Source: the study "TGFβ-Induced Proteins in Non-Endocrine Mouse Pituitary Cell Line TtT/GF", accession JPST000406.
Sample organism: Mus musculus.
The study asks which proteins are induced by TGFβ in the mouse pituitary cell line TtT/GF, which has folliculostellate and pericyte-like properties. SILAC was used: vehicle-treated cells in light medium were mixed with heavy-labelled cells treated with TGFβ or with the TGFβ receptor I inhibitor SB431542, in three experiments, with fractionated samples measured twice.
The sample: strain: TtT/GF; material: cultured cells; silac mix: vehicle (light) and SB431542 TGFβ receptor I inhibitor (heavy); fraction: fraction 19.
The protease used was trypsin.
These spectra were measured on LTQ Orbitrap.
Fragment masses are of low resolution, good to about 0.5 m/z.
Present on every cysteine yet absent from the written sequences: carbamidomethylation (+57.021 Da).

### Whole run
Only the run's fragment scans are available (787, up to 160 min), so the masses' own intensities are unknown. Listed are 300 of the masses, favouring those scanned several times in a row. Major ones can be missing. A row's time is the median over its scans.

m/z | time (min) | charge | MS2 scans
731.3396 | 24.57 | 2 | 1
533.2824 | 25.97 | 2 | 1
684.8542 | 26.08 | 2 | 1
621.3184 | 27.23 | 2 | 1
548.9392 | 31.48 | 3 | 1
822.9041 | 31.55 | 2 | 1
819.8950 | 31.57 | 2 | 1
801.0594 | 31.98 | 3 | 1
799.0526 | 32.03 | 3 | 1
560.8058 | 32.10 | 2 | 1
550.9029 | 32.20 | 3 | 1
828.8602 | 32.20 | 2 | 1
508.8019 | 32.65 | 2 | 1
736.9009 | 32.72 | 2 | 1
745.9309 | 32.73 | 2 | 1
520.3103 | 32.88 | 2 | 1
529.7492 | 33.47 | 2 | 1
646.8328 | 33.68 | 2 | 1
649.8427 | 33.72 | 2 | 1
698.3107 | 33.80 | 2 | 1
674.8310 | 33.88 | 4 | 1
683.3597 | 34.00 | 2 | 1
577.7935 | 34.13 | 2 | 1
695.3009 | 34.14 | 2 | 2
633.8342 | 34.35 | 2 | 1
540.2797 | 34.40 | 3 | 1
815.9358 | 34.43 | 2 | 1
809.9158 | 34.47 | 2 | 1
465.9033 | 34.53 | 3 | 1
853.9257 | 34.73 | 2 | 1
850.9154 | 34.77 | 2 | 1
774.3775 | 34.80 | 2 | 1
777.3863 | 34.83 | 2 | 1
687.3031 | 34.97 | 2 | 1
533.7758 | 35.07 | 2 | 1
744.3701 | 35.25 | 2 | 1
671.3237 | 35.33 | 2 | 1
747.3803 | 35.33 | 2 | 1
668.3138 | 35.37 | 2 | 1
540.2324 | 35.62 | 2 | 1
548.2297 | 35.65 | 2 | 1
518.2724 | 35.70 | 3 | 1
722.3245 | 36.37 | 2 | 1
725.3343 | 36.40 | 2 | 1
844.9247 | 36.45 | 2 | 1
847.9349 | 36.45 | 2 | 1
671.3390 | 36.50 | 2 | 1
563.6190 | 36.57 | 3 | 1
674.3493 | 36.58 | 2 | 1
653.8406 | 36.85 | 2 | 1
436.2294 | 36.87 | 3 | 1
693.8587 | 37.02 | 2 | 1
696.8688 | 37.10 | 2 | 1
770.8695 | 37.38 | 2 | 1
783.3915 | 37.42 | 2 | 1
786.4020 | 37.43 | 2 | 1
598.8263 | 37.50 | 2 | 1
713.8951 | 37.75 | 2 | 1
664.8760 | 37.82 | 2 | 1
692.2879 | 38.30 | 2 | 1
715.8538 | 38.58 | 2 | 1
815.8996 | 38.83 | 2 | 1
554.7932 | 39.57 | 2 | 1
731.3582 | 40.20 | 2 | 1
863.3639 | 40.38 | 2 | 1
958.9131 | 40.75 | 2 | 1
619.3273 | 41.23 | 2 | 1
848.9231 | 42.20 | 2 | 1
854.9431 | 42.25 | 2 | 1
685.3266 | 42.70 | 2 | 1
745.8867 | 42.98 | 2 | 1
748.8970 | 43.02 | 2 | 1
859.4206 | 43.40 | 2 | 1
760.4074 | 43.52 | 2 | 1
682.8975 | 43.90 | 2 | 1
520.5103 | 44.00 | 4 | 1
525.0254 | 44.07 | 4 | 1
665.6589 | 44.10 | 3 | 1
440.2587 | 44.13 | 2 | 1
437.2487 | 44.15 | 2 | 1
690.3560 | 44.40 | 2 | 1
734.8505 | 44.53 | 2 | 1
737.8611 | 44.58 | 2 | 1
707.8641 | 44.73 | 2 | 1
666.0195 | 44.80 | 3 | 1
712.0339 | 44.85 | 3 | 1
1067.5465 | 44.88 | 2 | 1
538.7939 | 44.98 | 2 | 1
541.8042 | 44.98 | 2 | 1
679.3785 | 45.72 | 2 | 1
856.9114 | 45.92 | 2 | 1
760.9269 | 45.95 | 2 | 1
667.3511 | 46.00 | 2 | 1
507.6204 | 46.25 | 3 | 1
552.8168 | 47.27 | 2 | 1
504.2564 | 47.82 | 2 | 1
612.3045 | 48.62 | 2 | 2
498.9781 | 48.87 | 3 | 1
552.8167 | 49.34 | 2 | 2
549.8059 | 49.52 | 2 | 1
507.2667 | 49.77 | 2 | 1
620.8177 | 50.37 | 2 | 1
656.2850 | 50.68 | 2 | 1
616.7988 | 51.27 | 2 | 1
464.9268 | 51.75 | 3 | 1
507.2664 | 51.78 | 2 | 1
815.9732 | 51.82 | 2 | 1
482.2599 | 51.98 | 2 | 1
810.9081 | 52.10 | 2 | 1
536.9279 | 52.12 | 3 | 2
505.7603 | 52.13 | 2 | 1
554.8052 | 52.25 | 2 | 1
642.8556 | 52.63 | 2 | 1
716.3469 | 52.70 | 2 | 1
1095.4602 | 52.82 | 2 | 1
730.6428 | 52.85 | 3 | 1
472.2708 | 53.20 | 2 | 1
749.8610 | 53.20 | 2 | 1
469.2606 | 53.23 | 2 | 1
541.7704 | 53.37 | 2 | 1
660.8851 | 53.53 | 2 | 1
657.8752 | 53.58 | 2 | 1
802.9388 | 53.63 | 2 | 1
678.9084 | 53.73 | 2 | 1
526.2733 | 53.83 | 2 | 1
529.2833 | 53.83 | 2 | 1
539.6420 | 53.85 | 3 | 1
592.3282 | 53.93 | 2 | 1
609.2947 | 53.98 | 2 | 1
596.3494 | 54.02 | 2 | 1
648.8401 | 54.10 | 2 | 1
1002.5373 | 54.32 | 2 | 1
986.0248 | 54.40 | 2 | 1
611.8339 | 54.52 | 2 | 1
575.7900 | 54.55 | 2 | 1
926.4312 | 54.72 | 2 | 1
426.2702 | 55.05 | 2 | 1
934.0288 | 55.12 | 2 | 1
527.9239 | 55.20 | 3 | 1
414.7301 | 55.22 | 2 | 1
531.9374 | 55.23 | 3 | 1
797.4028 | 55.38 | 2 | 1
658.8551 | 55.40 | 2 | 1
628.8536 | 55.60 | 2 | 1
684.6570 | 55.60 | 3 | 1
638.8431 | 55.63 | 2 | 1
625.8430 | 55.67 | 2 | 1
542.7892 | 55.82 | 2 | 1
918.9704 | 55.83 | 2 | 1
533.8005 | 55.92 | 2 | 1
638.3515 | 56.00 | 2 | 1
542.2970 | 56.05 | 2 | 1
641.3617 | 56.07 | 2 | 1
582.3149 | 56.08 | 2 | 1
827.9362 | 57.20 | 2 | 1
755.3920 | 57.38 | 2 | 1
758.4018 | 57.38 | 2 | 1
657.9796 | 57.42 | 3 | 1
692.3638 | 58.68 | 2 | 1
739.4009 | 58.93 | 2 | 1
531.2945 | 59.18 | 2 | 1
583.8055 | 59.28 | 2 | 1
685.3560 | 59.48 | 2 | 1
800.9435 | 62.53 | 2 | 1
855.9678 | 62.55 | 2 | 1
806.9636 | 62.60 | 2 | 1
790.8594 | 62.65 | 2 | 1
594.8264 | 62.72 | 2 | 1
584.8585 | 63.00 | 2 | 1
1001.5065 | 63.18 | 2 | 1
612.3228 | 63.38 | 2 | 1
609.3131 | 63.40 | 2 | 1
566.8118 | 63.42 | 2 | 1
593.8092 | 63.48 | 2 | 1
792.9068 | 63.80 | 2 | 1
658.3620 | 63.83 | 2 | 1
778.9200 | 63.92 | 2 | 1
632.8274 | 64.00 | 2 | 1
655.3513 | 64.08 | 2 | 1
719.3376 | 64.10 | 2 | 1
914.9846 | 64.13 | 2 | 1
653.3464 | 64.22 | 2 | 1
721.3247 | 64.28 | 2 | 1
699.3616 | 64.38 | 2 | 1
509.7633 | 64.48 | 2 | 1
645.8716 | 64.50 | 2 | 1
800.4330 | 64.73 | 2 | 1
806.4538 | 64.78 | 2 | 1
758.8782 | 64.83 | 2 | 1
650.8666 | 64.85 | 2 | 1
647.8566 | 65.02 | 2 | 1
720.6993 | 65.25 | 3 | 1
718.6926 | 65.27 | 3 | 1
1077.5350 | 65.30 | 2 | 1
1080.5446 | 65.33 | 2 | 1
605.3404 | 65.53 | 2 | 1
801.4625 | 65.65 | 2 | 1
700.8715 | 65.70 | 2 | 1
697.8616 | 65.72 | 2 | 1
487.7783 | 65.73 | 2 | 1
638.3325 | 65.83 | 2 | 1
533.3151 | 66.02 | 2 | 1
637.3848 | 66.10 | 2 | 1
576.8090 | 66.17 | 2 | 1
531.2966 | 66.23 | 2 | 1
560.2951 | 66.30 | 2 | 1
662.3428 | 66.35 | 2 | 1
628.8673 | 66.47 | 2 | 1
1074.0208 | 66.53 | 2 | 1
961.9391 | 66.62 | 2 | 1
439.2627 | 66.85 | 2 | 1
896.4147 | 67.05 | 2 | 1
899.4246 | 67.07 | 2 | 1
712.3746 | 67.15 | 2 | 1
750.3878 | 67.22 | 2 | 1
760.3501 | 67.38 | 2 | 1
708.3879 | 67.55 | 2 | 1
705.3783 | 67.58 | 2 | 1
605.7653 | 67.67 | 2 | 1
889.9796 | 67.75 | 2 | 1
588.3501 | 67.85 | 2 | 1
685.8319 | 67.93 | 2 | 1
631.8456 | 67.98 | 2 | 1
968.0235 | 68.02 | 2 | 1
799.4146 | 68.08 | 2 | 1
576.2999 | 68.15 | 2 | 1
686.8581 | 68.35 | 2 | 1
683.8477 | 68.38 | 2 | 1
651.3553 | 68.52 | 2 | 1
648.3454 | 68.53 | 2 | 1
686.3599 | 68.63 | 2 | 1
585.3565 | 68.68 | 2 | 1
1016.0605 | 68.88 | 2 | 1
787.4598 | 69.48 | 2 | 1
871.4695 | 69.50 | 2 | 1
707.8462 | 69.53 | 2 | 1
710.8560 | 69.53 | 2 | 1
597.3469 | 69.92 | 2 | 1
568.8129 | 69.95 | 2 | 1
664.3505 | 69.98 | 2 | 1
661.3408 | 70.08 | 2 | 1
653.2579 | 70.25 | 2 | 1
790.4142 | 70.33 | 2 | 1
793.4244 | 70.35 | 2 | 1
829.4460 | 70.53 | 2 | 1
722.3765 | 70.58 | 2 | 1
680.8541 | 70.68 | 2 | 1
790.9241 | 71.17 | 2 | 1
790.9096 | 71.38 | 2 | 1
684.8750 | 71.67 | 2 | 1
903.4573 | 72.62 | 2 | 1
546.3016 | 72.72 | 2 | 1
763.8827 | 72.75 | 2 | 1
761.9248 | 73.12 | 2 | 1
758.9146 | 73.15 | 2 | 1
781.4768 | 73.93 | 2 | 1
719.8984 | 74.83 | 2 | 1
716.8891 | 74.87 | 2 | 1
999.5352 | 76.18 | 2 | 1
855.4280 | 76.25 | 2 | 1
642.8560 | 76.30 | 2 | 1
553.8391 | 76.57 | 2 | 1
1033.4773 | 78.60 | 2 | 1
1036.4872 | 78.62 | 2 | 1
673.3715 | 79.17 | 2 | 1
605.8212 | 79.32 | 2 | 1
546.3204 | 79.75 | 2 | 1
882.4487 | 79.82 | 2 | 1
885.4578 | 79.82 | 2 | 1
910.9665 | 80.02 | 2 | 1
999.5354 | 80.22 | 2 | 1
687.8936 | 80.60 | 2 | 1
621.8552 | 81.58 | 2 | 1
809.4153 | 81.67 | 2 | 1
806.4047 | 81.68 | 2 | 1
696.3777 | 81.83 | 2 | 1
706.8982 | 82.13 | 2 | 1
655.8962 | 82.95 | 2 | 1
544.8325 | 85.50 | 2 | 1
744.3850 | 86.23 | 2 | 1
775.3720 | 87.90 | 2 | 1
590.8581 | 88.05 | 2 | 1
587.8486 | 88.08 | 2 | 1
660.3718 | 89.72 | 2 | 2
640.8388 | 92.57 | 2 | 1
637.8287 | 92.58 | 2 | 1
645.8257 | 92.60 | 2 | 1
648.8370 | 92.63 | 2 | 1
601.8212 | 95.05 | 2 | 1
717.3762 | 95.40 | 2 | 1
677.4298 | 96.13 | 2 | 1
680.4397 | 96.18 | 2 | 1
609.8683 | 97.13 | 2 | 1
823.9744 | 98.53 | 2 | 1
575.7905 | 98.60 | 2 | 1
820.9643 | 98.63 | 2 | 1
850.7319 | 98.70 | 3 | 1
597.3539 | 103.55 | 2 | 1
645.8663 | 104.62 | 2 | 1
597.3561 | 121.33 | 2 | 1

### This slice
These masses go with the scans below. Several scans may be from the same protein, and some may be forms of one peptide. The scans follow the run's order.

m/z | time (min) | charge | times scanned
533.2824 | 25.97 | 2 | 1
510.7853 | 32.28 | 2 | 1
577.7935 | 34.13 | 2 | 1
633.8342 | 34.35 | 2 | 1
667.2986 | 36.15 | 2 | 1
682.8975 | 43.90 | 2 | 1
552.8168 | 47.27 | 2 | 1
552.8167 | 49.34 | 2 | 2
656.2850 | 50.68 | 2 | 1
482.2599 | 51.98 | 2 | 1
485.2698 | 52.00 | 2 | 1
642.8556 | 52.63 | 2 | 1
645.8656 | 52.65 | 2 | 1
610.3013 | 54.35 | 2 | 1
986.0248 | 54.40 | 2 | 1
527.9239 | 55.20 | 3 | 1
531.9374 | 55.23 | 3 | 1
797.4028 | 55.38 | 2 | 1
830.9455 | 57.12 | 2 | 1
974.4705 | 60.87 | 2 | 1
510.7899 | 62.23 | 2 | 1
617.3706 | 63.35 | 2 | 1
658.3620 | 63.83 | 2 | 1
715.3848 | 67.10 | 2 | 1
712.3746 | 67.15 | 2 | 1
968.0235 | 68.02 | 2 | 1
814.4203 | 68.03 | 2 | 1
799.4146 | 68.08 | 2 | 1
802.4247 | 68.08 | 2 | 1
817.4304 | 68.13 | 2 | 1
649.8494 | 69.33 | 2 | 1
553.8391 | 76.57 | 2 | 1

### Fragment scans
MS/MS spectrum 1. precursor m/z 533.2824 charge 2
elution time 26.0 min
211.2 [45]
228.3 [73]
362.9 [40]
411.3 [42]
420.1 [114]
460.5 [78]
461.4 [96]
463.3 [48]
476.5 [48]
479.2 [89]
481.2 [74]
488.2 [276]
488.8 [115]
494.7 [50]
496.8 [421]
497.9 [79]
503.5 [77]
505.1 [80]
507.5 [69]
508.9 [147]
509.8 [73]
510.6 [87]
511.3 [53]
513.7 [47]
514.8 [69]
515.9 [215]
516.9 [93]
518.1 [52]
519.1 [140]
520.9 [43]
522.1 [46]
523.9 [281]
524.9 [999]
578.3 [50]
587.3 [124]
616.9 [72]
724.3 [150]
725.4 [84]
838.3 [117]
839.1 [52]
What each peak is: y4 (488.2); y5 +V (587.3); y6 +H (724.3); y6^2 (362.9); y7 +N (838.3); b4 (479.2); b5 +V (578.3); b2-NH3 (211.2); y6 M+1 (725.4); y7 M+1 (839.1)
Suggested sequence: NLNHVSYGR[Label:13C(6)] - very strong, 99%

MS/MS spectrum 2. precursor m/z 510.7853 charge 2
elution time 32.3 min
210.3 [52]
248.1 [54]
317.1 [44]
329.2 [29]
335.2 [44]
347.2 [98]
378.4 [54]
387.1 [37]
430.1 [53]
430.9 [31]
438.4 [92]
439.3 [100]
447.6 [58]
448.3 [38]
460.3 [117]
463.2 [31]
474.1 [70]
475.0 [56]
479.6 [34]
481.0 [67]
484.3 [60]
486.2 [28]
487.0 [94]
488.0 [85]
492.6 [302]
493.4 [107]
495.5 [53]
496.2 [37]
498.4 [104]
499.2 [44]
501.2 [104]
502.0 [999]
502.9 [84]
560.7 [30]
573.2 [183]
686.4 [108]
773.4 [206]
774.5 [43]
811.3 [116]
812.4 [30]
What each peak is: y3 +HGK[Label:13C(6)] (347.2); y4 +L (460.3); y5 +L (573.2); y6 +I (686.4); y7 +S (773.4); b2 +CS (248.1); b7 (811.3); y3-H2O (329.2); b3-H2O (317.1); b4-H2O (430.1); p-H2O^2 (502.0); y7 M+1 (774.5); b7 M+1 (812.4)
Suggested sequence: CSSILLHGK[Label:13C(6)] - very strong, 99%

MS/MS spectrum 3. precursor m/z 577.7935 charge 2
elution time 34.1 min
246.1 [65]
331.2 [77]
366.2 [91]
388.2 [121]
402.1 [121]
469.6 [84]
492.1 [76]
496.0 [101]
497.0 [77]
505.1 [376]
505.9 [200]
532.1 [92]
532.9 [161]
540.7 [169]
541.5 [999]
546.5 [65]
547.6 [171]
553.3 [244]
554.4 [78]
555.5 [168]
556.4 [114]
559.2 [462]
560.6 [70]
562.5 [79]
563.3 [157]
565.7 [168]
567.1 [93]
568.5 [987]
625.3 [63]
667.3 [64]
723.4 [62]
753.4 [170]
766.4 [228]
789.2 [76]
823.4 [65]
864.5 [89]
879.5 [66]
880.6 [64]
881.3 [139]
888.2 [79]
What each peak is: y3 +VNK[Label:13C(6)] (366.2); y5 +CV (625.3); y7 +GA (753.4); y8 +Q (881.3); b3 +CLQ (402.1); b7 (789.2); b8 +V (888.2); a2 (246.1); p-H2O^2 (568.5)
Suggested sequence: CLQGACVVNK[Label:13C(6)] - very strong, 99%

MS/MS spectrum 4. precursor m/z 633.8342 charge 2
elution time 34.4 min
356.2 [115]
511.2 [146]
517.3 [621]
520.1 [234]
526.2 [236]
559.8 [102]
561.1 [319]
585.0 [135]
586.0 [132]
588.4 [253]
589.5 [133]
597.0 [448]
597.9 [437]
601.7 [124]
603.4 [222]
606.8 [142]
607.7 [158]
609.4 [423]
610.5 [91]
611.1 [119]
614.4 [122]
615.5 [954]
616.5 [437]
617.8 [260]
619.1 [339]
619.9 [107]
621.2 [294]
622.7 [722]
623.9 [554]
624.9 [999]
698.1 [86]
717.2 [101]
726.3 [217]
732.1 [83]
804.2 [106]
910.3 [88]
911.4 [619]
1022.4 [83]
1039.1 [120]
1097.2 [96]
What each peak is: y4 (526.2); y6 +TV (726.3); y8 +GQ (911.4); y9^2 +Q (520.1); b3 +NLQ (356.2); y9-NH3 (1022.4); p-H2O^2 (624.9)
Suggested sequence: NLQGQTVCNVK[Label:13C(6)] - very strong, 99%

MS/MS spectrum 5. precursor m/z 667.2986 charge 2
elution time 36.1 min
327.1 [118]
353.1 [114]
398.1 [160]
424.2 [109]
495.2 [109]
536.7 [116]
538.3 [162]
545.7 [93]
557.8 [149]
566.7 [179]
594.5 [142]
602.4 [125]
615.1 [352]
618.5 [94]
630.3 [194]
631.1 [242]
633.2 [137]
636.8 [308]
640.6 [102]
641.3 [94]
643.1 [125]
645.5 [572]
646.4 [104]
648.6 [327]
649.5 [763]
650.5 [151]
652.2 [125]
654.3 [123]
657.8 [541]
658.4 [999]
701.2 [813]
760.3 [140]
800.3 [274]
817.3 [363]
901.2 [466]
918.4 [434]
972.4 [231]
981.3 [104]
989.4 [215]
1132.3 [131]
What each peak is: y4 (424.2); y5 +N (538.3); y6 +Y (701.2); y7 +V (800.3); y8 +T (901.2); y9 +A (972.4); y10 +C (1132.3); y10^2 (566.7); b6 (633.2); b6-H2O (615.1); p-H2O^2 (658.4)
Suggested sequence: NSCATVYNGYGK - very strong, 99%

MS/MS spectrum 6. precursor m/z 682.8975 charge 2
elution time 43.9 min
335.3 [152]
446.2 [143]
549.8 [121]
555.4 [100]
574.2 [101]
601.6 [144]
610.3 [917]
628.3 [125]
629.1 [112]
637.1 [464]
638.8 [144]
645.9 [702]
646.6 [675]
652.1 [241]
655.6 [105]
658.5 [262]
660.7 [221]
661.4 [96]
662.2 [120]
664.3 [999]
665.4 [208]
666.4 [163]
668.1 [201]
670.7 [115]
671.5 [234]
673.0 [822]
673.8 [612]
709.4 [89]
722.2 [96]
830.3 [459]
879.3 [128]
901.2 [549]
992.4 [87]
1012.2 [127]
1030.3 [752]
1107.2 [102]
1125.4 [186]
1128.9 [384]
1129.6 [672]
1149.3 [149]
What each peak is: y7 (830.3); y8 +A (901.2); y9 +E (1030.3); y10 +V (1129.6); b3 +TK[Label:13C(6)]V (335.3); b9 (1012.2); b10 +I (1125.4); b4-H2O (446.2)
Suggested sequence: TK[Label:13C(6)]VEAFQTTISK[Label:13C(6)] - very strong, 99%

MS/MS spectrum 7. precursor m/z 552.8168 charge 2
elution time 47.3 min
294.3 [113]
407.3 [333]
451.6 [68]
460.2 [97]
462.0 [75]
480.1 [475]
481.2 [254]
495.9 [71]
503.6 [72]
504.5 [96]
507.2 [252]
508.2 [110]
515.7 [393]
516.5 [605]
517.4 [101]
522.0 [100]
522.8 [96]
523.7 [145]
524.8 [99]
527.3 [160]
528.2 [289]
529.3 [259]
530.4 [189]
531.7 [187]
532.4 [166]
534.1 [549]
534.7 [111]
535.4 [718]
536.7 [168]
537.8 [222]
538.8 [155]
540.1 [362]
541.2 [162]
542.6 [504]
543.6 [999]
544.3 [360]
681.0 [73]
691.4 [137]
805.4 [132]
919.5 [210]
What each peak is: y2 +LR[Label:13C(6)] (294.3); y3 +L (407.3); y6 +GNL (691.4); y7 +N (805.4); y8 +N (919.5); y8^2 (460.2); y9^2 +A (495.9); y4-NH3 (503.6); b7-NH3 (681.0); p-H2O^2 (543.6)
Suggested sequence: NANNGNLLLR[Label:13C(6)] - very strong, 99%

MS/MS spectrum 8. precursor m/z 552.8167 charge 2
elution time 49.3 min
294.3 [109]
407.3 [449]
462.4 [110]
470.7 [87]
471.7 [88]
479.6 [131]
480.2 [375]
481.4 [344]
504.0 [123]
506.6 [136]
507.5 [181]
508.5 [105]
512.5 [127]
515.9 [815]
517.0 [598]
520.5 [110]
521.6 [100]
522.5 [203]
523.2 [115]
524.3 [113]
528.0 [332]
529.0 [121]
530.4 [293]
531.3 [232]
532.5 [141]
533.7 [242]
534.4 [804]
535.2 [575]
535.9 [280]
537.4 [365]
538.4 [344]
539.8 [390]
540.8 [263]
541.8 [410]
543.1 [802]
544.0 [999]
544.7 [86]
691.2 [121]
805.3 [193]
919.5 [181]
Same precursor as scan 7, but 2 min later. Shared peaks include scan 7's y2, y3, y7 and y8.
What each peak is: y2 +LR[Label:13C(6)] (294.3); y3 +L (407.3); y4 +L (520.5); y7 +NGN (805.3); y8 +N (919.5); p-H2O^2 (544.0)
Suggested sequence: NANNGNLLLR[Label:13C(6)] - strong, 90%

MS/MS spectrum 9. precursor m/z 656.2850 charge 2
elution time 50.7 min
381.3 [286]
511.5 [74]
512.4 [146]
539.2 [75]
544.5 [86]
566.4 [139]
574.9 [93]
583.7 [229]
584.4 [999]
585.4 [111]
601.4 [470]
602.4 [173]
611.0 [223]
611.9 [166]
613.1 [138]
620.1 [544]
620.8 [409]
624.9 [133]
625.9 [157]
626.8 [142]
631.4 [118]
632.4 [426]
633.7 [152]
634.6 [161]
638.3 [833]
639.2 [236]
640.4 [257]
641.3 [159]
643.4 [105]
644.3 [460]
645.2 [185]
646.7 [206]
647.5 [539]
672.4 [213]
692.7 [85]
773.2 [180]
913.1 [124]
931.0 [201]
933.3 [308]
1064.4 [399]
What each peak is: y3 +SLR[Label:13C(6)] (381.3); y4 +Y (544.5); y5 +G (601.4); y6 +A (672.4); y7 +T (773.2); y8 +C (933.3); y9 +M (1064.4); b4 (539.2); p-H2O^2 (647.5); y5 M+1 (602.4)
Suggested sequence: SCMCTAGYSLR[Label:13C(6)] - very strong, 99%

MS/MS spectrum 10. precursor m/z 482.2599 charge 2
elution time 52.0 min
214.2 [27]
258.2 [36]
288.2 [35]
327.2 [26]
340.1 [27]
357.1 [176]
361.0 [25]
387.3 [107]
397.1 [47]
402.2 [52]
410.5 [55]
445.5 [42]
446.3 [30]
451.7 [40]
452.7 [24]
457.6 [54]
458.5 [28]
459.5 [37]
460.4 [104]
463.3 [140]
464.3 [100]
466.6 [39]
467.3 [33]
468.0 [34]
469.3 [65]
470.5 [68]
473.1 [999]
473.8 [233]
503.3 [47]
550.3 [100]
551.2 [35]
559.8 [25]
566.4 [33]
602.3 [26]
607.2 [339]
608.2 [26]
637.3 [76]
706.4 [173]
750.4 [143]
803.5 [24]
What each peak is: y2 +LR (288.2); y3 +V (387.3); y4 +Y (550.3); y5 +G (607.2); y6 +V (706.4); y7 +P (803.5); y7^2 (402.2); b3 +CPV (357.1); p-H2O^2 (473.1); y4 M+1 (551.2); y5 M+1 (608.2)
Suggested sequence: CPVGYVLR - very strong, 99%

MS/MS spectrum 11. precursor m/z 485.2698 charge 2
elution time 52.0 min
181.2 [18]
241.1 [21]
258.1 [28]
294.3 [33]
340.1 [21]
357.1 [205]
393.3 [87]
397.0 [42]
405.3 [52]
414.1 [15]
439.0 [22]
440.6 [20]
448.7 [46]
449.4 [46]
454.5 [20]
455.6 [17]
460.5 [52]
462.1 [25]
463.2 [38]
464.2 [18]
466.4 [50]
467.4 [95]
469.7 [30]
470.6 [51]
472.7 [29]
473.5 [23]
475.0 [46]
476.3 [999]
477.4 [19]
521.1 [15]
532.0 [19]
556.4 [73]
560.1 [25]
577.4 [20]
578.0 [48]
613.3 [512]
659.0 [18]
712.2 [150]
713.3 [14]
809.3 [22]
Compared with scan 10, this peptide measures about 6.02 Da heavier. The peaks in common include scan 10's b3. Moved by the same mass, divided by the ion's charge: that scan's y2 to 294.3, y3 to 393.3, y4 to 556.4, y5 to 613.3, y7^2 to 405.3.
What each peak is: y1 +R[Label:13C(6)] (181.2); y2 +L (294.3); y3 +V (393.3); y4 +Y (556.4); y5 +G (613.3); y7^2 +PV (405.3); b2 +CP (258.1); b3 +V (357.1); b5 +GY (577.4); b3-NH3 (340.1); p-H2O^2 (476.3)
Suggested sequence: CPVGYVLR[Label:13C(6)] - very strong, 99%

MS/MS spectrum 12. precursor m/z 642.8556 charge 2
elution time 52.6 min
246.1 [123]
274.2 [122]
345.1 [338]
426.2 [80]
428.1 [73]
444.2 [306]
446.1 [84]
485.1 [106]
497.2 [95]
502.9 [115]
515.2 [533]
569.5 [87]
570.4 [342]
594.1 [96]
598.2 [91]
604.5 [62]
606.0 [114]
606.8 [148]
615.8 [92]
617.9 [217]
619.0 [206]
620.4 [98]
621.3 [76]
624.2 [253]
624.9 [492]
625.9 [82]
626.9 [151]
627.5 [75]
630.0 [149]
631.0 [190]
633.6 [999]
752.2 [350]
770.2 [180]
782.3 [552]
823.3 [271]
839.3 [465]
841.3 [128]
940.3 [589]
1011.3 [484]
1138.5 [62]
What each peak is: y2 +VK (246.1); y4 +PT (444.2); y5 +A (515.2); y8 +PGI (782.3); y9 +G (839.3); y10 +T (940.3); y11 +A (1011.3); b2 +CL (274.2); b3 +A (345.1); b4 +T (446.1); b5 +G (502.9); b8 +PGI (770.2); b9 +A (841.3); b12 +PTV (1138.5); y4-H2O (426.2); b4-H2O (428.1); b5-H2O (485.1); b8-H2O (752.2); b9-H2O (823.3); y5-H2O or y11-H2O^2 (497.2); p-H2O^2 (633.6)
Suggested sequence: CLATGPGIAPTVK - very strong, 99%

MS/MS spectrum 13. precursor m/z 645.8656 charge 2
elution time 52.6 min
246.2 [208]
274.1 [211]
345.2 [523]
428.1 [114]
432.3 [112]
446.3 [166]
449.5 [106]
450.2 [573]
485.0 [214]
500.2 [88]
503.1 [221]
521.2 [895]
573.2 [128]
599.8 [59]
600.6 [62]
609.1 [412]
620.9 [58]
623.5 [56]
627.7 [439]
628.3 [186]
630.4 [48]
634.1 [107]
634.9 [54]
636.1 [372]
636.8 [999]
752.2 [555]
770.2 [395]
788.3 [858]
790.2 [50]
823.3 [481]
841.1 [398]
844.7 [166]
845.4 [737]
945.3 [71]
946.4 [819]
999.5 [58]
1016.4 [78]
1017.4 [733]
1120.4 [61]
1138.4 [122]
Against scan 12, this peptide measures about 6.02 Da heavier. The peaks in common include scan 12's b2, b3, b4, b5, b8, b9 and b12. Shifted by that mass: scan 12's y4 to 450.2, y5 to 521.2, y8 to 788.3, y9 to 845.4, y10 to 946.4.
What each peak is: y4 (450.2); y5 +A (521.2); y6 +I (634.1); y8 +PG (788.3); y9 +G (845.4); y10 +T (946.4); y11 +A (1017.4); b2 +CL (274.1); b3 +A (345.2); b4 +T (446.3); b5 +G (503.1); b8 +PGI (770.2); b9 +A (841.1); b12 +PTV (1138.4); y4-H2O (432.3); y11-H2O (999.5); y11-H2O^2 (500.2); b4-H2O (428.1); b5-H2O (485.0); b8-H2O (752.2); b9-H2O (823.3); b12-H2O (1120.4); a2 (246.2); p-H2O^2 (636.8)
Suggested sequence: CLATGPGIAPTVK[Label:13C(6)] - very strong, 99%

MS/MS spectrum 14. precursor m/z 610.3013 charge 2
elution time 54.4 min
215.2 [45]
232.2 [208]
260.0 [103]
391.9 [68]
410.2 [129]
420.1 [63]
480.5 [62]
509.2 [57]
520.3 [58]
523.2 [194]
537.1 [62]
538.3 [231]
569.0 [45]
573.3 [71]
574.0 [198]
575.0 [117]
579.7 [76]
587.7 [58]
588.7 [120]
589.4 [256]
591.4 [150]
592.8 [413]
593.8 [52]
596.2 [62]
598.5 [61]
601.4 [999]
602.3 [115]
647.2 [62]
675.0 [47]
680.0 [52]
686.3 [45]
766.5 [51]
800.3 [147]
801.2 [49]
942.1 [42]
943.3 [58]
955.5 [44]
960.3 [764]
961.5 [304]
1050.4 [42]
What each peak is: y4 (410.2); y5 +L (523.2); y6 +Y (686.3); y7 +N (800.3); y8 +C (960.3); b2 +CV (260.0); b3 +C (420.1); y8-NH3 (943.3); b5-NH3 (680.0); b9-NH3 (1050.4); a2 (232.2); p-H2O^2 (601.4); y7 M+1 (801.2); y8 M+1 (961.5)
Suggested sequence: CVCNYLGTVK[Label:13C(6)] - very strong, 99%

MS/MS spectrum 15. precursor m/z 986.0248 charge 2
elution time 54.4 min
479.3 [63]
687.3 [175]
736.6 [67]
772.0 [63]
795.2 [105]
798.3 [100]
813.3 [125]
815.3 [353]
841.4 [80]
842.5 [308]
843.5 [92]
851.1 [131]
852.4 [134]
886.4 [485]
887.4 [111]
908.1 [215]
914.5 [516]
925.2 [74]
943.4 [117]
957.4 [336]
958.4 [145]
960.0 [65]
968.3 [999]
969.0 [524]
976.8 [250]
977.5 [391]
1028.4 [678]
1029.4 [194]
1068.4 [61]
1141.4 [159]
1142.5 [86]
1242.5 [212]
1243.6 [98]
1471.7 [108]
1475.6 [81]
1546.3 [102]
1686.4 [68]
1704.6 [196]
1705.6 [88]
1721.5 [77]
What each peak is: y5 (479.3); y7 +HA (687.3); y8 +Q (815.3); y9 +A (886.4); y10 +A (957.4); y11 +A (1028.4); y12 +I (1141.4); y13 +T (1242.5); y15 +TQ (1471.7); y15^2 (736.6); y16^2 +A (772.0); y18^2 +AS (851.1); b10 (943.4); y8-NH3 (798.3); b9-NH3 (813.3); b12-NH3 (1068.4); b16-NH3 (1475.6); b19-NH3 (1704.6); p-H2O^2 (976.8); y9 M+1 (887.4); y10 M+1 (958.4); y11 M+1 (1029.4); y12 M+1 (1142.5); y13 M+1 (1243.6); b19-NH3 M+1 (1705.6)
Suggested sequence: QAAASATQTIAAAQHAASAPK[Label:13C(6)] - very strong, 99%

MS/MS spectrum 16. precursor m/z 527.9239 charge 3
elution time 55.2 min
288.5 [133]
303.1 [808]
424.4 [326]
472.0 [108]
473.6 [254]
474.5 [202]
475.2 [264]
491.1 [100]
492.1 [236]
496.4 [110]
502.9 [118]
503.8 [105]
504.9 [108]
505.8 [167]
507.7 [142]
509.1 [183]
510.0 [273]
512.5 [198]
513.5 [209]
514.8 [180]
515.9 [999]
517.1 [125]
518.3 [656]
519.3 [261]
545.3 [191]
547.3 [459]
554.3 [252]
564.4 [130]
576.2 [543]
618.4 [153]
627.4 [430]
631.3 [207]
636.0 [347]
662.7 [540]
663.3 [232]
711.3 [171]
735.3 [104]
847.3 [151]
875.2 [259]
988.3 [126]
What each peak is: y2 +KR (303.1); y4 +GD (475.2); y5 +T (576.2); y8 +GTI (847.3); y8^2 (424.4); y9^2 +V (473.6); y10^2 +F (547.3); y11^2 +C (627.4); y12^2 +A (662.7); y13^2 +P (711.3); b5 (636.0); b6 +V (735.3); b10^2 (554.3); b9-H2O (988.3); b10-H2O^2 (545.3); b12-H2O^2 (631.3)
Suggested sequence: CPACFVGTITGDKR - very strong, 99%

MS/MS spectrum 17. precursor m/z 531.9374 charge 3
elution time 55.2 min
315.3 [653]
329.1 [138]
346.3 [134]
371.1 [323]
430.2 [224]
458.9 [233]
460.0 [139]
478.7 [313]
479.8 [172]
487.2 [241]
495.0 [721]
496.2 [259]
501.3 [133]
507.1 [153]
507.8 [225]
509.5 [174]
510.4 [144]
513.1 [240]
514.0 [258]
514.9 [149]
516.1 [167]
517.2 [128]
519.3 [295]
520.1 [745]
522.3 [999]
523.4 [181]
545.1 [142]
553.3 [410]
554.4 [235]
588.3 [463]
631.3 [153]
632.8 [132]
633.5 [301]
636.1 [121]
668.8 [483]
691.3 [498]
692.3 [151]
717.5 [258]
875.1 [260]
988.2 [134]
Relative to scan 16, the neutral mass is about 12.04 Da heavier. The peaks in common include that scan's b5. Shifted by that mass, divided by the ion's charge: scan 16's y2 to 315.3, y4 to 487.2, y5 to 588.3, y10^2 to 553.3, y11^2 to 633.5.
What each peak is: y2 +K[Label:13C(6)]R[Label:13C(6)] (315.3); y3 +D (430.2); y4 +G (487.2); y5 +T (588.3); y10^2 (553.3); y11^2 +C (633.5); y12^2 +A (668.8); y13^2 +P (717.5); y13^3 (478.7); b3 +CPA (329.1); b5 +CF (636.1); b9-H2O^2 (495.0); b12-H2O^2 (631.3)
Suggested sequence: CPACFVGTITGDK[Label:13C(6)]R[Label:13C(6)] - very strong, 99%

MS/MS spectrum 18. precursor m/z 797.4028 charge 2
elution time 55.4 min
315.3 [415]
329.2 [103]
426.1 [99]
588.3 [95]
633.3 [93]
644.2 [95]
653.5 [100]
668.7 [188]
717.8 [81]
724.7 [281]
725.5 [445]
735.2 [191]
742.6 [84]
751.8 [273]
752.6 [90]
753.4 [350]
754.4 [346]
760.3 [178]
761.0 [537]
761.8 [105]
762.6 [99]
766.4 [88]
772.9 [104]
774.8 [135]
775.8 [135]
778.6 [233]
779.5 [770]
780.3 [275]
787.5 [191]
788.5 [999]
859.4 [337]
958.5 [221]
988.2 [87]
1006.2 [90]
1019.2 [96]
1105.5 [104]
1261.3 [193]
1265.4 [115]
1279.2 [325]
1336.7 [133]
The same neutral mass as scan 17, at another charge and at about the same time. Shared peaks include that scan's b3, y2, y5, y11^2 and y12^2.
What each peak is: y2 +K[Label:13C(6)]R[Label:13C(6)] (315.3); y5 +TGD (588.3); y8 +GTI (859.4); y9 +V (958.5); y10 +F (1105.5); y11 +C (1265.4); y11^2 (633.3); y12 +A (1336.7); y12^2 (668.7); b3 +CPA (329.2); b6 +CFV (735.2); b9 +GTI (1006.2); b12 +TGD (1279.2); b12-H2O (1261.3); p-H2O^2 (788.5)
Suggested sequence: CPACFVGTITGDK[Label:13C(6)]R[Label:13C(6)] - very strong, 99%

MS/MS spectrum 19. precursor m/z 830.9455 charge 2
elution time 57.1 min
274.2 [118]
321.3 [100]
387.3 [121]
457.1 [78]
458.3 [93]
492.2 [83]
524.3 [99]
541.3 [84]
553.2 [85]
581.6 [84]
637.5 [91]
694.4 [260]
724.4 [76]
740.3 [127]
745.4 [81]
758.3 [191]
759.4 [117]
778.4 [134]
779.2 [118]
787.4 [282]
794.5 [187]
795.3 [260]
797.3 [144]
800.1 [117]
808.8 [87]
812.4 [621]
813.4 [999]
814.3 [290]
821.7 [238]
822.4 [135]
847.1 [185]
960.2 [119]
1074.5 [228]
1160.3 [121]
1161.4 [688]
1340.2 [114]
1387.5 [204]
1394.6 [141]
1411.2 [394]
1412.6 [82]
What each peak is: y3 +APK[Label:13C(6)] (321.3); y4 +H (458.3); y8 (847.1); y9 +L (960.2); y10 +N (1074.5); y11 +S (1161.4); y13 +LL (1387.5); y13^2 (694.4); b2 +CI (274.2); b13 (1411.2); b7-NH3 (797.3); b13-NH3 (1394.6); p-H2O^2 (821.7)
Suggested sequence: CILLSNLSNTSHAPK[Label:13C(6)] - very strong, 99%

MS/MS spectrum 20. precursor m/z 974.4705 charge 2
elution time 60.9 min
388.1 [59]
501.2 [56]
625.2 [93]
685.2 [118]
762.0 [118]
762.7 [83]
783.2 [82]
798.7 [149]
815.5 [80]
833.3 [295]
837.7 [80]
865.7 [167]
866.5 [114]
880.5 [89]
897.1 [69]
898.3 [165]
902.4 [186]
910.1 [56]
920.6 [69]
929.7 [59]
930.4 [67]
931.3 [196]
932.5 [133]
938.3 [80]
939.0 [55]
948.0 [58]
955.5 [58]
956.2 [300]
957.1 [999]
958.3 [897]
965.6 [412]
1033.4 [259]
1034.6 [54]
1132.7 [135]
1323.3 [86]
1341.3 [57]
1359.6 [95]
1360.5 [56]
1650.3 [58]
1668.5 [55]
What each peak is: y5 (625.2); y7 +AH (833.3); y9 +TV (1033.4); y10 +V (1132.7); y13 +GGL (1359.6); y16^2 +PGC (837.7); y17^2 +G (865.7); b14 (1323.3); y7-H2O (815.5); b8-H2O (685.2); b10-H2O (897.1); b18^2 or b10-NH3 (898.3); p-H2O^2 (965.6); y13 M+1 (1360.5)
Suggested sequence: CGGPGCGGLVTVAHSAWQK[Label:13C(6)] - very strong, 99%

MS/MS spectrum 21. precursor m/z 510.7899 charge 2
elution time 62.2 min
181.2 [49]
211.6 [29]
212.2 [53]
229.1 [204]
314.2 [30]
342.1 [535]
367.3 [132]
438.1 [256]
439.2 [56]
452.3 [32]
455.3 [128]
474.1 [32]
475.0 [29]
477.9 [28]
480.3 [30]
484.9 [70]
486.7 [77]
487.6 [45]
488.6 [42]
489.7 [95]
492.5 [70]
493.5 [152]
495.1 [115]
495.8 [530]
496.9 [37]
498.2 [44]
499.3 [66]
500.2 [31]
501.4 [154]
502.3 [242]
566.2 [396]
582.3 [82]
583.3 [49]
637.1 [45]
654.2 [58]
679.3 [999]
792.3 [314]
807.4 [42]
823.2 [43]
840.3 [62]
What each peak is: y1 +R[Label:13C(6)] (181.2); y2 +W (367.3); y3 +A (438.1); y4 +Q (566.2); y5 +I (679.3); y6 +I (792.3); b2 +NN (229.1); b3 +I (342.1); b4 +I (455.3); b6 +QA (654.2); b7 +W (840.3); b2-NH3 (212.2); a3 (314.2); y3 M+1 (439.2)
Suggested sequence: NNIIQAWR[Label:13C(6)] - very strong, 99%

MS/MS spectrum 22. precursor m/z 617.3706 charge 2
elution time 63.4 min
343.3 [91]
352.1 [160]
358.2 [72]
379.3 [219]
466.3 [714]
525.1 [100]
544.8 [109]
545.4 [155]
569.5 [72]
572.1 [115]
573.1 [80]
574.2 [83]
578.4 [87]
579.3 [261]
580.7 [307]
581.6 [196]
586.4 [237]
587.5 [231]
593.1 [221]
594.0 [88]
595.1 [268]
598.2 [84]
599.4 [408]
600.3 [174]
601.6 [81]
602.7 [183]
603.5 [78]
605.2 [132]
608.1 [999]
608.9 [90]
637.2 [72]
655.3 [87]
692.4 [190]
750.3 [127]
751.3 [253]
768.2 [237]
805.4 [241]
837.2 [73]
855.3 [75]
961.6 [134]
What each peak is: y3 +PTR[Label:13C(6)] (379.3); y4 +S (466.3); y5 +L (579.3); y6 +I (692.4); y7 +L (805.4); y9 +GV (961.6); b7 (655.3); b9 +LS (855.3); b7-H2O (637.2); b8-H2O (750.3); p-H2O^2 (608.1)
Suggested sequence: NGTGVLILSPTR[Label:13C(6)] - very strong, 99%

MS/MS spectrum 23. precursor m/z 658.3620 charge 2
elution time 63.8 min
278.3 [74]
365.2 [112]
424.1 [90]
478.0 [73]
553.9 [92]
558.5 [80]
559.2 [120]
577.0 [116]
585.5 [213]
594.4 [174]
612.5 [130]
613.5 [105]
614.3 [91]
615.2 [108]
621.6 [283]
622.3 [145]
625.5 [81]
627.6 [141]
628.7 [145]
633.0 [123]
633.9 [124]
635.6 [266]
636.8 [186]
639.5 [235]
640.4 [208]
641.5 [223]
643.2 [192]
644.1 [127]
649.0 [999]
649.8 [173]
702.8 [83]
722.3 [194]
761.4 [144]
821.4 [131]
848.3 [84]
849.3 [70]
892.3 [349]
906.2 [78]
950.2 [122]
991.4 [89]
What each peak is: y4 (559.2); y5 +Y (722.3); y6 +V (821.4); y7 +A (892.3); y8 +V (991.4); b4 (424.1); b6 +AV (594.4); p-H2O^2 (649.0)
Suggested sequence: NPLVAVYYTNR[Label:13C(6)] - very strong, 99%

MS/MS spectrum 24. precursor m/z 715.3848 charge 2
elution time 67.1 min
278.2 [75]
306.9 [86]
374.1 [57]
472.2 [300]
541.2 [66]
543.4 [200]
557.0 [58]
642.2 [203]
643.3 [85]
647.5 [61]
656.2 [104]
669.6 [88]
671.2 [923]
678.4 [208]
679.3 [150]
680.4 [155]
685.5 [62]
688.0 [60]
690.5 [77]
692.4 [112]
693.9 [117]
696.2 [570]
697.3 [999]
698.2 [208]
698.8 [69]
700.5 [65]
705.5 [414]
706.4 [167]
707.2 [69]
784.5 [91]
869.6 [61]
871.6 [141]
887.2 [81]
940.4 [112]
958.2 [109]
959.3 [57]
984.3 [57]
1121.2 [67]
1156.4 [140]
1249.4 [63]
What each peak is: y3 +YQR[Label:13C(6)] (472.2); y5 +IA (656.2); y6 +Q (784.5); y7 +S (871.6); y8 +L (984.3); y10 +AT (1156.4); b8 (887.2); b9 +A (958.2); b11 +YQ (1249.4); b5-H2O (541.2); b8-H2O (869.6); b9-H2O (940.4); y4 or y9^2 (543.4); b9 M+1 (959.3)
Suggested sequence: CLATLSQIAYQR[Label:13C(6)] - very strong, 99%

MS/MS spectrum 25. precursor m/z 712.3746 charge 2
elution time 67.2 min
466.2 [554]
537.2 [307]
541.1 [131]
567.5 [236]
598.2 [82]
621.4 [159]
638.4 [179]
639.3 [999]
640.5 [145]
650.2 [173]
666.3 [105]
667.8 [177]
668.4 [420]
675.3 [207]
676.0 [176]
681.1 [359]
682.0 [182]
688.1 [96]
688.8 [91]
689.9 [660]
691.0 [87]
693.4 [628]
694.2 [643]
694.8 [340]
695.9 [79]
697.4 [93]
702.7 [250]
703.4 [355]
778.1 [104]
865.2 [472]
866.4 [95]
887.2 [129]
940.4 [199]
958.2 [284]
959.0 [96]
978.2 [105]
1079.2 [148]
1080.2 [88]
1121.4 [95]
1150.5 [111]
Relative to scan 24, this peptide measures about 6.02 Da lighter. Recurring here: scan 24's b8 and b9. Shifted by that mass: scan 24's y3 to 466.2, y5 to 650.2, y6 to 778.1, y7 to 865.2, y8 to 978.2.
What each peak is: y3 +YQR (466.2); y4 +A (537.2); y5 +I (650.2); y6 +Q (778.1); y7 +S (865.2); y8 +L (978.2); y9 +T (1079.2); y10 +A (1150.5); b8 (887.2); b9 +A (958.2); b10 +Y (1121.4); b5-H2O (541.1); b9-H2O (940.4); p-H2O^2 (703.4); y7 M+1 (866.4); b9 M+1 (959.0); y9 M+1 (1080.2)
Suggested sequence: CLATLSQIAYQR - very strong, 99%

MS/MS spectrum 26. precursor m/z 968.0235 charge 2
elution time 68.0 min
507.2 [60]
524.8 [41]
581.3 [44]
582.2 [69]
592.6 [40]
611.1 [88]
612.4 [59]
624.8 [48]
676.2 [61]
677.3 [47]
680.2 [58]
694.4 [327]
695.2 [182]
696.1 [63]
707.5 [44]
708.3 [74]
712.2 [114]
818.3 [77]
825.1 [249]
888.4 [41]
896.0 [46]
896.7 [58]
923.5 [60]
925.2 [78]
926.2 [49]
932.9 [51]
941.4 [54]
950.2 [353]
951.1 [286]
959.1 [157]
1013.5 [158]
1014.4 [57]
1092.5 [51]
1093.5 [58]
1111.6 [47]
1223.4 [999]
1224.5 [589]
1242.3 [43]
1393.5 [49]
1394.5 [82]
What each peak is: y7 (825.1); y9 +ST (1013.5); y9^2 (507.2); y11 +PI (1223.4); y11^2 (612.4); y13 +GL (1393.5); b8 (712.2); b7-H2O (581.3); b7-NH3 (582.2); b8-H2O (694.4); b12-H2O (1092.5); b12-NH3 (1093.5); p-H2O^2 (959.1); y9 M+1 (1014.4); y11 M+1 (1224.5)
Suggested sequence: QATLGAGLPISTPCTTVNK[Label:13C(6)] - strong, 90%

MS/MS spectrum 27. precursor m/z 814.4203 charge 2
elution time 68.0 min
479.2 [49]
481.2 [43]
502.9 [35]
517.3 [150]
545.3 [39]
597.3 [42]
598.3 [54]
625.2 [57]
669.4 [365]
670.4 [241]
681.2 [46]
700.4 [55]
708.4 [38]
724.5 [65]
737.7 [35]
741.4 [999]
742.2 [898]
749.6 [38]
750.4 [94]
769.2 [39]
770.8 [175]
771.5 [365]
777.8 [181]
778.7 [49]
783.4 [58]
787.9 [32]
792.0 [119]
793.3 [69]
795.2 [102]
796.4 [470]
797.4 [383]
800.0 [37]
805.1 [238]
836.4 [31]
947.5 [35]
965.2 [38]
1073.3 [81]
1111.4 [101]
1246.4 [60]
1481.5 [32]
What each peak is: y4 (517.3); y8 (947.5); y10 +WL (1246.4); b6 (681.2); b7 +N (795.2); b10 +TSQ (1111.4); b13 +PLC (1481.5); b9-H2O (965.2); p-H2O^2 (805.1)
Suggested sequence: NPAVWLNTSQPLCK - strong, 90%

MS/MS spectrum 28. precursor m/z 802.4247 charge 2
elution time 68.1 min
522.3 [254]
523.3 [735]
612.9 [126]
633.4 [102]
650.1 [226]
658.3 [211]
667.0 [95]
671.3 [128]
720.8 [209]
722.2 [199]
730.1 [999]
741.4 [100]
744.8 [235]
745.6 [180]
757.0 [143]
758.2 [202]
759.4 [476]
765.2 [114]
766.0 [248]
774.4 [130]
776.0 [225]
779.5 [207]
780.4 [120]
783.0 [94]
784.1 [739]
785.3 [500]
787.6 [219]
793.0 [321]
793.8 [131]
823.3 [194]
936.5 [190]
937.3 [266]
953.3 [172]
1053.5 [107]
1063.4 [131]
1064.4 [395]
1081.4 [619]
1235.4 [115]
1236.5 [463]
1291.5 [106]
What each peak is: y4 (523.3); y6 +AQ (722.2); y7 +T (823.3); y8 +N (937.3); y10 +WL (1236.5); b6 (667.0); b9 +NTA (953.3); b10 +Q (1081.4); b12 +PL (1291.5); b6-NH3 (650.1); b10-H2O (1063.4); b10-NH3 (1064.4); p-H2O^2 (793.0)
Suggested sequence: NPGVWLNTAQPLCK[Label:13C(6)] - very strong, 99%

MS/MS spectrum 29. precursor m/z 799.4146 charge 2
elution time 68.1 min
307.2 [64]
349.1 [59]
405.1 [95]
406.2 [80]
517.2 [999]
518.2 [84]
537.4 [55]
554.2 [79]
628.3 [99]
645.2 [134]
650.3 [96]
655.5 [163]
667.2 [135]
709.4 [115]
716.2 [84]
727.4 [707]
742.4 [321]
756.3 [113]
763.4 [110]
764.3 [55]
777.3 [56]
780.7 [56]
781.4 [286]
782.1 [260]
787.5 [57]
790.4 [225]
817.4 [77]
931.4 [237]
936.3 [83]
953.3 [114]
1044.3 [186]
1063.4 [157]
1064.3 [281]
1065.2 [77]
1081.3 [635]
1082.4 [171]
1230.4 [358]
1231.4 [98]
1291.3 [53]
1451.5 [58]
Against scan 28, this peptide measures about 6.02 Da lighter. Recurring here: that scan's b6, b9 and b10. Shifted by that mass: scan 28's y4 to 517.2, y6 to 716.2, y7 to 817.4, y8 to 931.4, y10 to 1230.4.
What each peak is: y2 +CK (307.2); y4 +PL (517.2); y5 +Q (645.2); y6 +A (716.2); y7 +T (817.4); y8 +N (931.4); y9 +L (1044.3); y10 +W (1230.4); y13^2 +PGV (742.4); b5 (554.2); b6 +L (667.2); b7 +N (781.4); b9 +TA (953.3); b10 +Q (1081.3); b13 +PLC (1451.5); y5-NH3 (628.3); b5-NH3 (537.4); b6-NH3 (650.3); b7-H2O (763.4); b9-NH3 (936.3); b10-H2O (1063.4); b10-NH3 (1064.3); p-H2O^2 (790.4); y4 M+1 (518.2); b10-NH3 M+1 (1065.2); b10 M+1 (1082.4); y10 M+1 (1231.4)
Suggested sequence: NPGVWLNTAQPLCK - very strong, 99%

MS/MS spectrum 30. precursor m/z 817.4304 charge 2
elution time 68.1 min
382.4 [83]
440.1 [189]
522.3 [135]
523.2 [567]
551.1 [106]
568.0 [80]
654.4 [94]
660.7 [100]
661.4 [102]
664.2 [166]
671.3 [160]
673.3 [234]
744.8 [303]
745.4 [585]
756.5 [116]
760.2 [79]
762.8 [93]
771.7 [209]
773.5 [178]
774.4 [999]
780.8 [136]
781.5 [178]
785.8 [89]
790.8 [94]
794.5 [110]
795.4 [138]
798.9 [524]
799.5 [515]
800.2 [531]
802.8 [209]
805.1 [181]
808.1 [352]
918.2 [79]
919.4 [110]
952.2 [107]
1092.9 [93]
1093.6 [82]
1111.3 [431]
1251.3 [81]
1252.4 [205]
Against scan 27, this peptide measures about 6.02 Da heavier. Recurring here: scan 27's b7 and b10. Moved by the same mass: that scan's y4 to 523.2, y10 to 1252.4.
What each peak is: y4 (523.2); y10 (1252.4); y13^2 +PAV (760.2); b5 (568.0); b7 +LN (795.4); b10 +TSQ (1111.3); b5-NH3 (551.1); b6-NH3 (664.2); p-H2O^2 (808.1)
Suggested sequence: NPAVWLNTSQPLCK[Label:13C(6)] - weak, 55%

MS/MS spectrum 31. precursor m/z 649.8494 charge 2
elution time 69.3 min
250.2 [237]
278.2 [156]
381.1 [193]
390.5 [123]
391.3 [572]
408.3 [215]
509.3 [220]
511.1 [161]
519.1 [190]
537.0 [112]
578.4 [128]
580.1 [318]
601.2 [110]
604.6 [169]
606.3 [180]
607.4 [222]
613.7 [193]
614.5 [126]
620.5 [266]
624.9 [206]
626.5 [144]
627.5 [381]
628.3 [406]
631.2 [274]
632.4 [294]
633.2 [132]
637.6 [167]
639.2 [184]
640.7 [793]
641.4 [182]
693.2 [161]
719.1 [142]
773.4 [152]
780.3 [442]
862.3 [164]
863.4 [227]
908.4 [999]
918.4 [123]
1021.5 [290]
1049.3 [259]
What each peak is: y2 +PK[Label:13C(6)] (250.2); y3 +M (381.1); y4 +Q (509.3); y5 +A (580.1); y6 +L (693.2); y7 +S (780.3); y8 +Q (908.4); y9 +I (1021.5); b2 +NY (278.2); b3 +I (391.3); b4 +Q (519.1); b5 +S (606.3); b6 +L (719.1); b8 +AQ (918.4); b9 +M (1049.3); b7-NH3 (773.4); p-H2O^2 (640.7)
Suggested sequence: NYIQSLAQMPK[Label:13C(6)] - very strong, 99%

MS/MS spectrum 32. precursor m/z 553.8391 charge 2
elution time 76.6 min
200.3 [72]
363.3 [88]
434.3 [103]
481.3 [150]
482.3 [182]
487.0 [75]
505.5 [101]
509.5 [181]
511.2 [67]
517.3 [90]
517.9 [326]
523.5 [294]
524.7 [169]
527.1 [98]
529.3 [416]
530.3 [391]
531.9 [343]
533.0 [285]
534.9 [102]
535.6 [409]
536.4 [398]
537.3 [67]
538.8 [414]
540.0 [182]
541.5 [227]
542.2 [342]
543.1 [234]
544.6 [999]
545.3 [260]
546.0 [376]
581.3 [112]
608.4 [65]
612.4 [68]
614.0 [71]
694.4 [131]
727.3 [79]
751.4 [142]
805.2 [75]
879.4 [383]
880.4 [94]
What each peak is: y3 +PLK[Label:13C(6)] (363.3); y4 +A (434.3); y5 +F (581.3); y6 +L (694.4); y7 +G (751.4); y8 +Q (879.4); b7-NH3 (727.3); a2 (200.3); p-H2O^2 (544.6); y8 M+1 (880.4)
Suggested sequence: NIQGLFAPLK[Label:13C(6)] - very strong, 99%

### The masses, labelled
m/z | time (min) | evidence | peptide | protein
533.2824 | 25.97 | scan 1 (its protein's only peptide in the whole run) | NLNHVSYGR[Label:13C(6)] | Glud1 (rests on one peptide)
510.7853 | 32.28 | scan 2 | CSSILLHGK[Label:13C(6)] | Atp1a1
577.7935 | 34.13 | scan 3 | CLQGACVVNK[Label:13C(6)] | Lrp1
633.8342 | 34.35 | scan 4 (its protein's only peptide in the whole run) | NLQGQTVCNVK[Label:13C(6)] | Nup205 (rests on one peptide)
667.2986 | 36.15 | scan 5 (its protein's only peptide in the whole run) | NSCATVYNGYGK | Fndc3b (rests on one peptide)
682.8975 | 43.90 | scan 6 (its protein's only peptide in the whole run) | TK[Label:13C(6)]VEAFQTTISK[Label:13C(6)] | Psme2 (rests on one peptide)
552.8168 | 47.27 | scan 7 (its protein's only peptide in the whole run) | NANNGNLLLR[Label:13C(6)] | Ssb (rests on one peptide)
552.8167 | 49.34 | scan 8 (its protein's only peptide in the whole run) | NANNGNLLLR[Label:13C(6)] | Ssb (rests on one peptide)
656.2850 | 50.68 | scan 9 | SCMCTAGYSLR[Label:13C(6)] | Lrp1
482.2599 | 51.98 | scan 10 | CPVGYVLR | Fbn1
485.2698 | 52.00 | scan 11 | CPVGYVLR[Label:13C(6)] | Fbn1
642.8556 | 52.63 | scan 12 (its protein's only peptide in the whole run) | CLATGPGIAPTVK | Flnb (rests on one peptide)
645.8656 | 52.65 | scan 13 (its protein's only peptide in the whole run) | CLATGPGIAPTVK[Label:13C(6)] | Flnb (rests on one peptide)
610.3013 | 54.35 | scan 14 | CVCNYLGTVK[Label:13C(6)] | Lamb1
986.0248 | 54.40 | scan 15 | QAAASATQTIAAAQHAASAPK[Label:13C(6)] | Tln1
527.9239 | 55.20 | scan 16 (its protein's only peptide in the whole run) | CPACFVGTITGDKR | Pfas (rests on one peptide)
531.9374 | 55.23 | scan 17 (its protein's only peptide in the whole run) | CPACFVGTITGDK[Label:13C(6)]R[Label:13C(6)] | Pfas (rests on one peptide)
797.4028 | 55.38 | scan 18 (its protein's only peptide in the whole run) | CPACFVGTITGDK[Label:13C(6)]R[Label:13C(6)] | Pfas (rests on one peptide)
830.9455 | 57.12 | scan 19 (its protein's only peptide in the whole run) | CILLSNLSNTSHAPK[Label:13C(6)] | Fasn (rests on one peptide)
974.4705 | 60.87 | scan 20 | CGGPGCGGLVTVAHSAWQK[Label:13C(6)] | Lamb1
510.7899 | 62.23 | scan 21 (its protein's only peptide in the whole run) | NNIIQAWR[Label:13C(6)] | Gars1 (rests on one peptide)
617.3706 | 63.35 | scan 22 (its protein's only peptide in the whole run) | NGTGVLILSPTR[Label:13C(6)] | Ddx18 (rests on one peptide)
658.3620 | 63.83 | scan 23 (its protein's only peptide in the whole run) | NPLVAVYYTNR[Label:13C(6)] | Stub1 (rests on one peptide)
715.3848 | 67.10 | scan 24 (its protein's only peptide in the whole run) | CLATLSQIAYQR[Label:13C(6)] | Cald1 (rests on one peptide)
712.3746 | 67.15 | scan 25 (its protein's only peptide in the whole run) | CLATLSQIAYQR | Cald1 (rests on one peptide)
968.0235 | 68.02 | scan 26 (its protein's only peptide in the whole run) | QATLGAGLPISTPCTTVNK[Label:13C(6)] | Acat1 (rests on one peptide)
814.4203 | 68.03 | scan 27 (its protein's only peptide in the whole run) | NPAVWLNTSQPLCK | Mbd2 (rests on one peptide)
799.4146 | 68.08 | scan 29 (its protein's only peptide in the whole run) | NPGVWLNTAQPLCK | Mbd3 (rests on one peptide)
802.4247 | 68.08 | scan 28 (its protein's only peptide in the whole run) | NPGVWLNTAQPLCK[Label:13C(6)] | Mbd3 (rests on one peptide)
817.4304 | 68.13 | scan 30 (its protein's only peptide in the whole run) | NPAVWLNTSQPLCK[Label:13C(6)] (uncertain) | Mbd2, if the peptide is right (rests on one peptide)
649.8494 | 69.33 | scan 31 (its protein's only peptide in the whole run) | NYIQSLAQMPK[Label:13C(6)] | Mapk14 (rests on one peptide)
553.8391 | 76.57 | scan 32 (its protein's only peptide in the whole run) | NIQGLFAPLK[Label:13C(6)] | Pomp (rests on one peptide)

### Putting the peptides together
- Scans 3 and 9: 2 peptides of Prolow-density lipoprotein receptor-related protein 1 (Lrp1, Q91ZX7). These scans cover residues 1871-1881 and 4348-4357 of its 4545 residues.
- Scans 14 and 20: 2 peptides of Laminin subunit beta-1 (Lamb1, P02469). These scans cover residues 1028-1037 and 1425-1443 of its 1786 residues.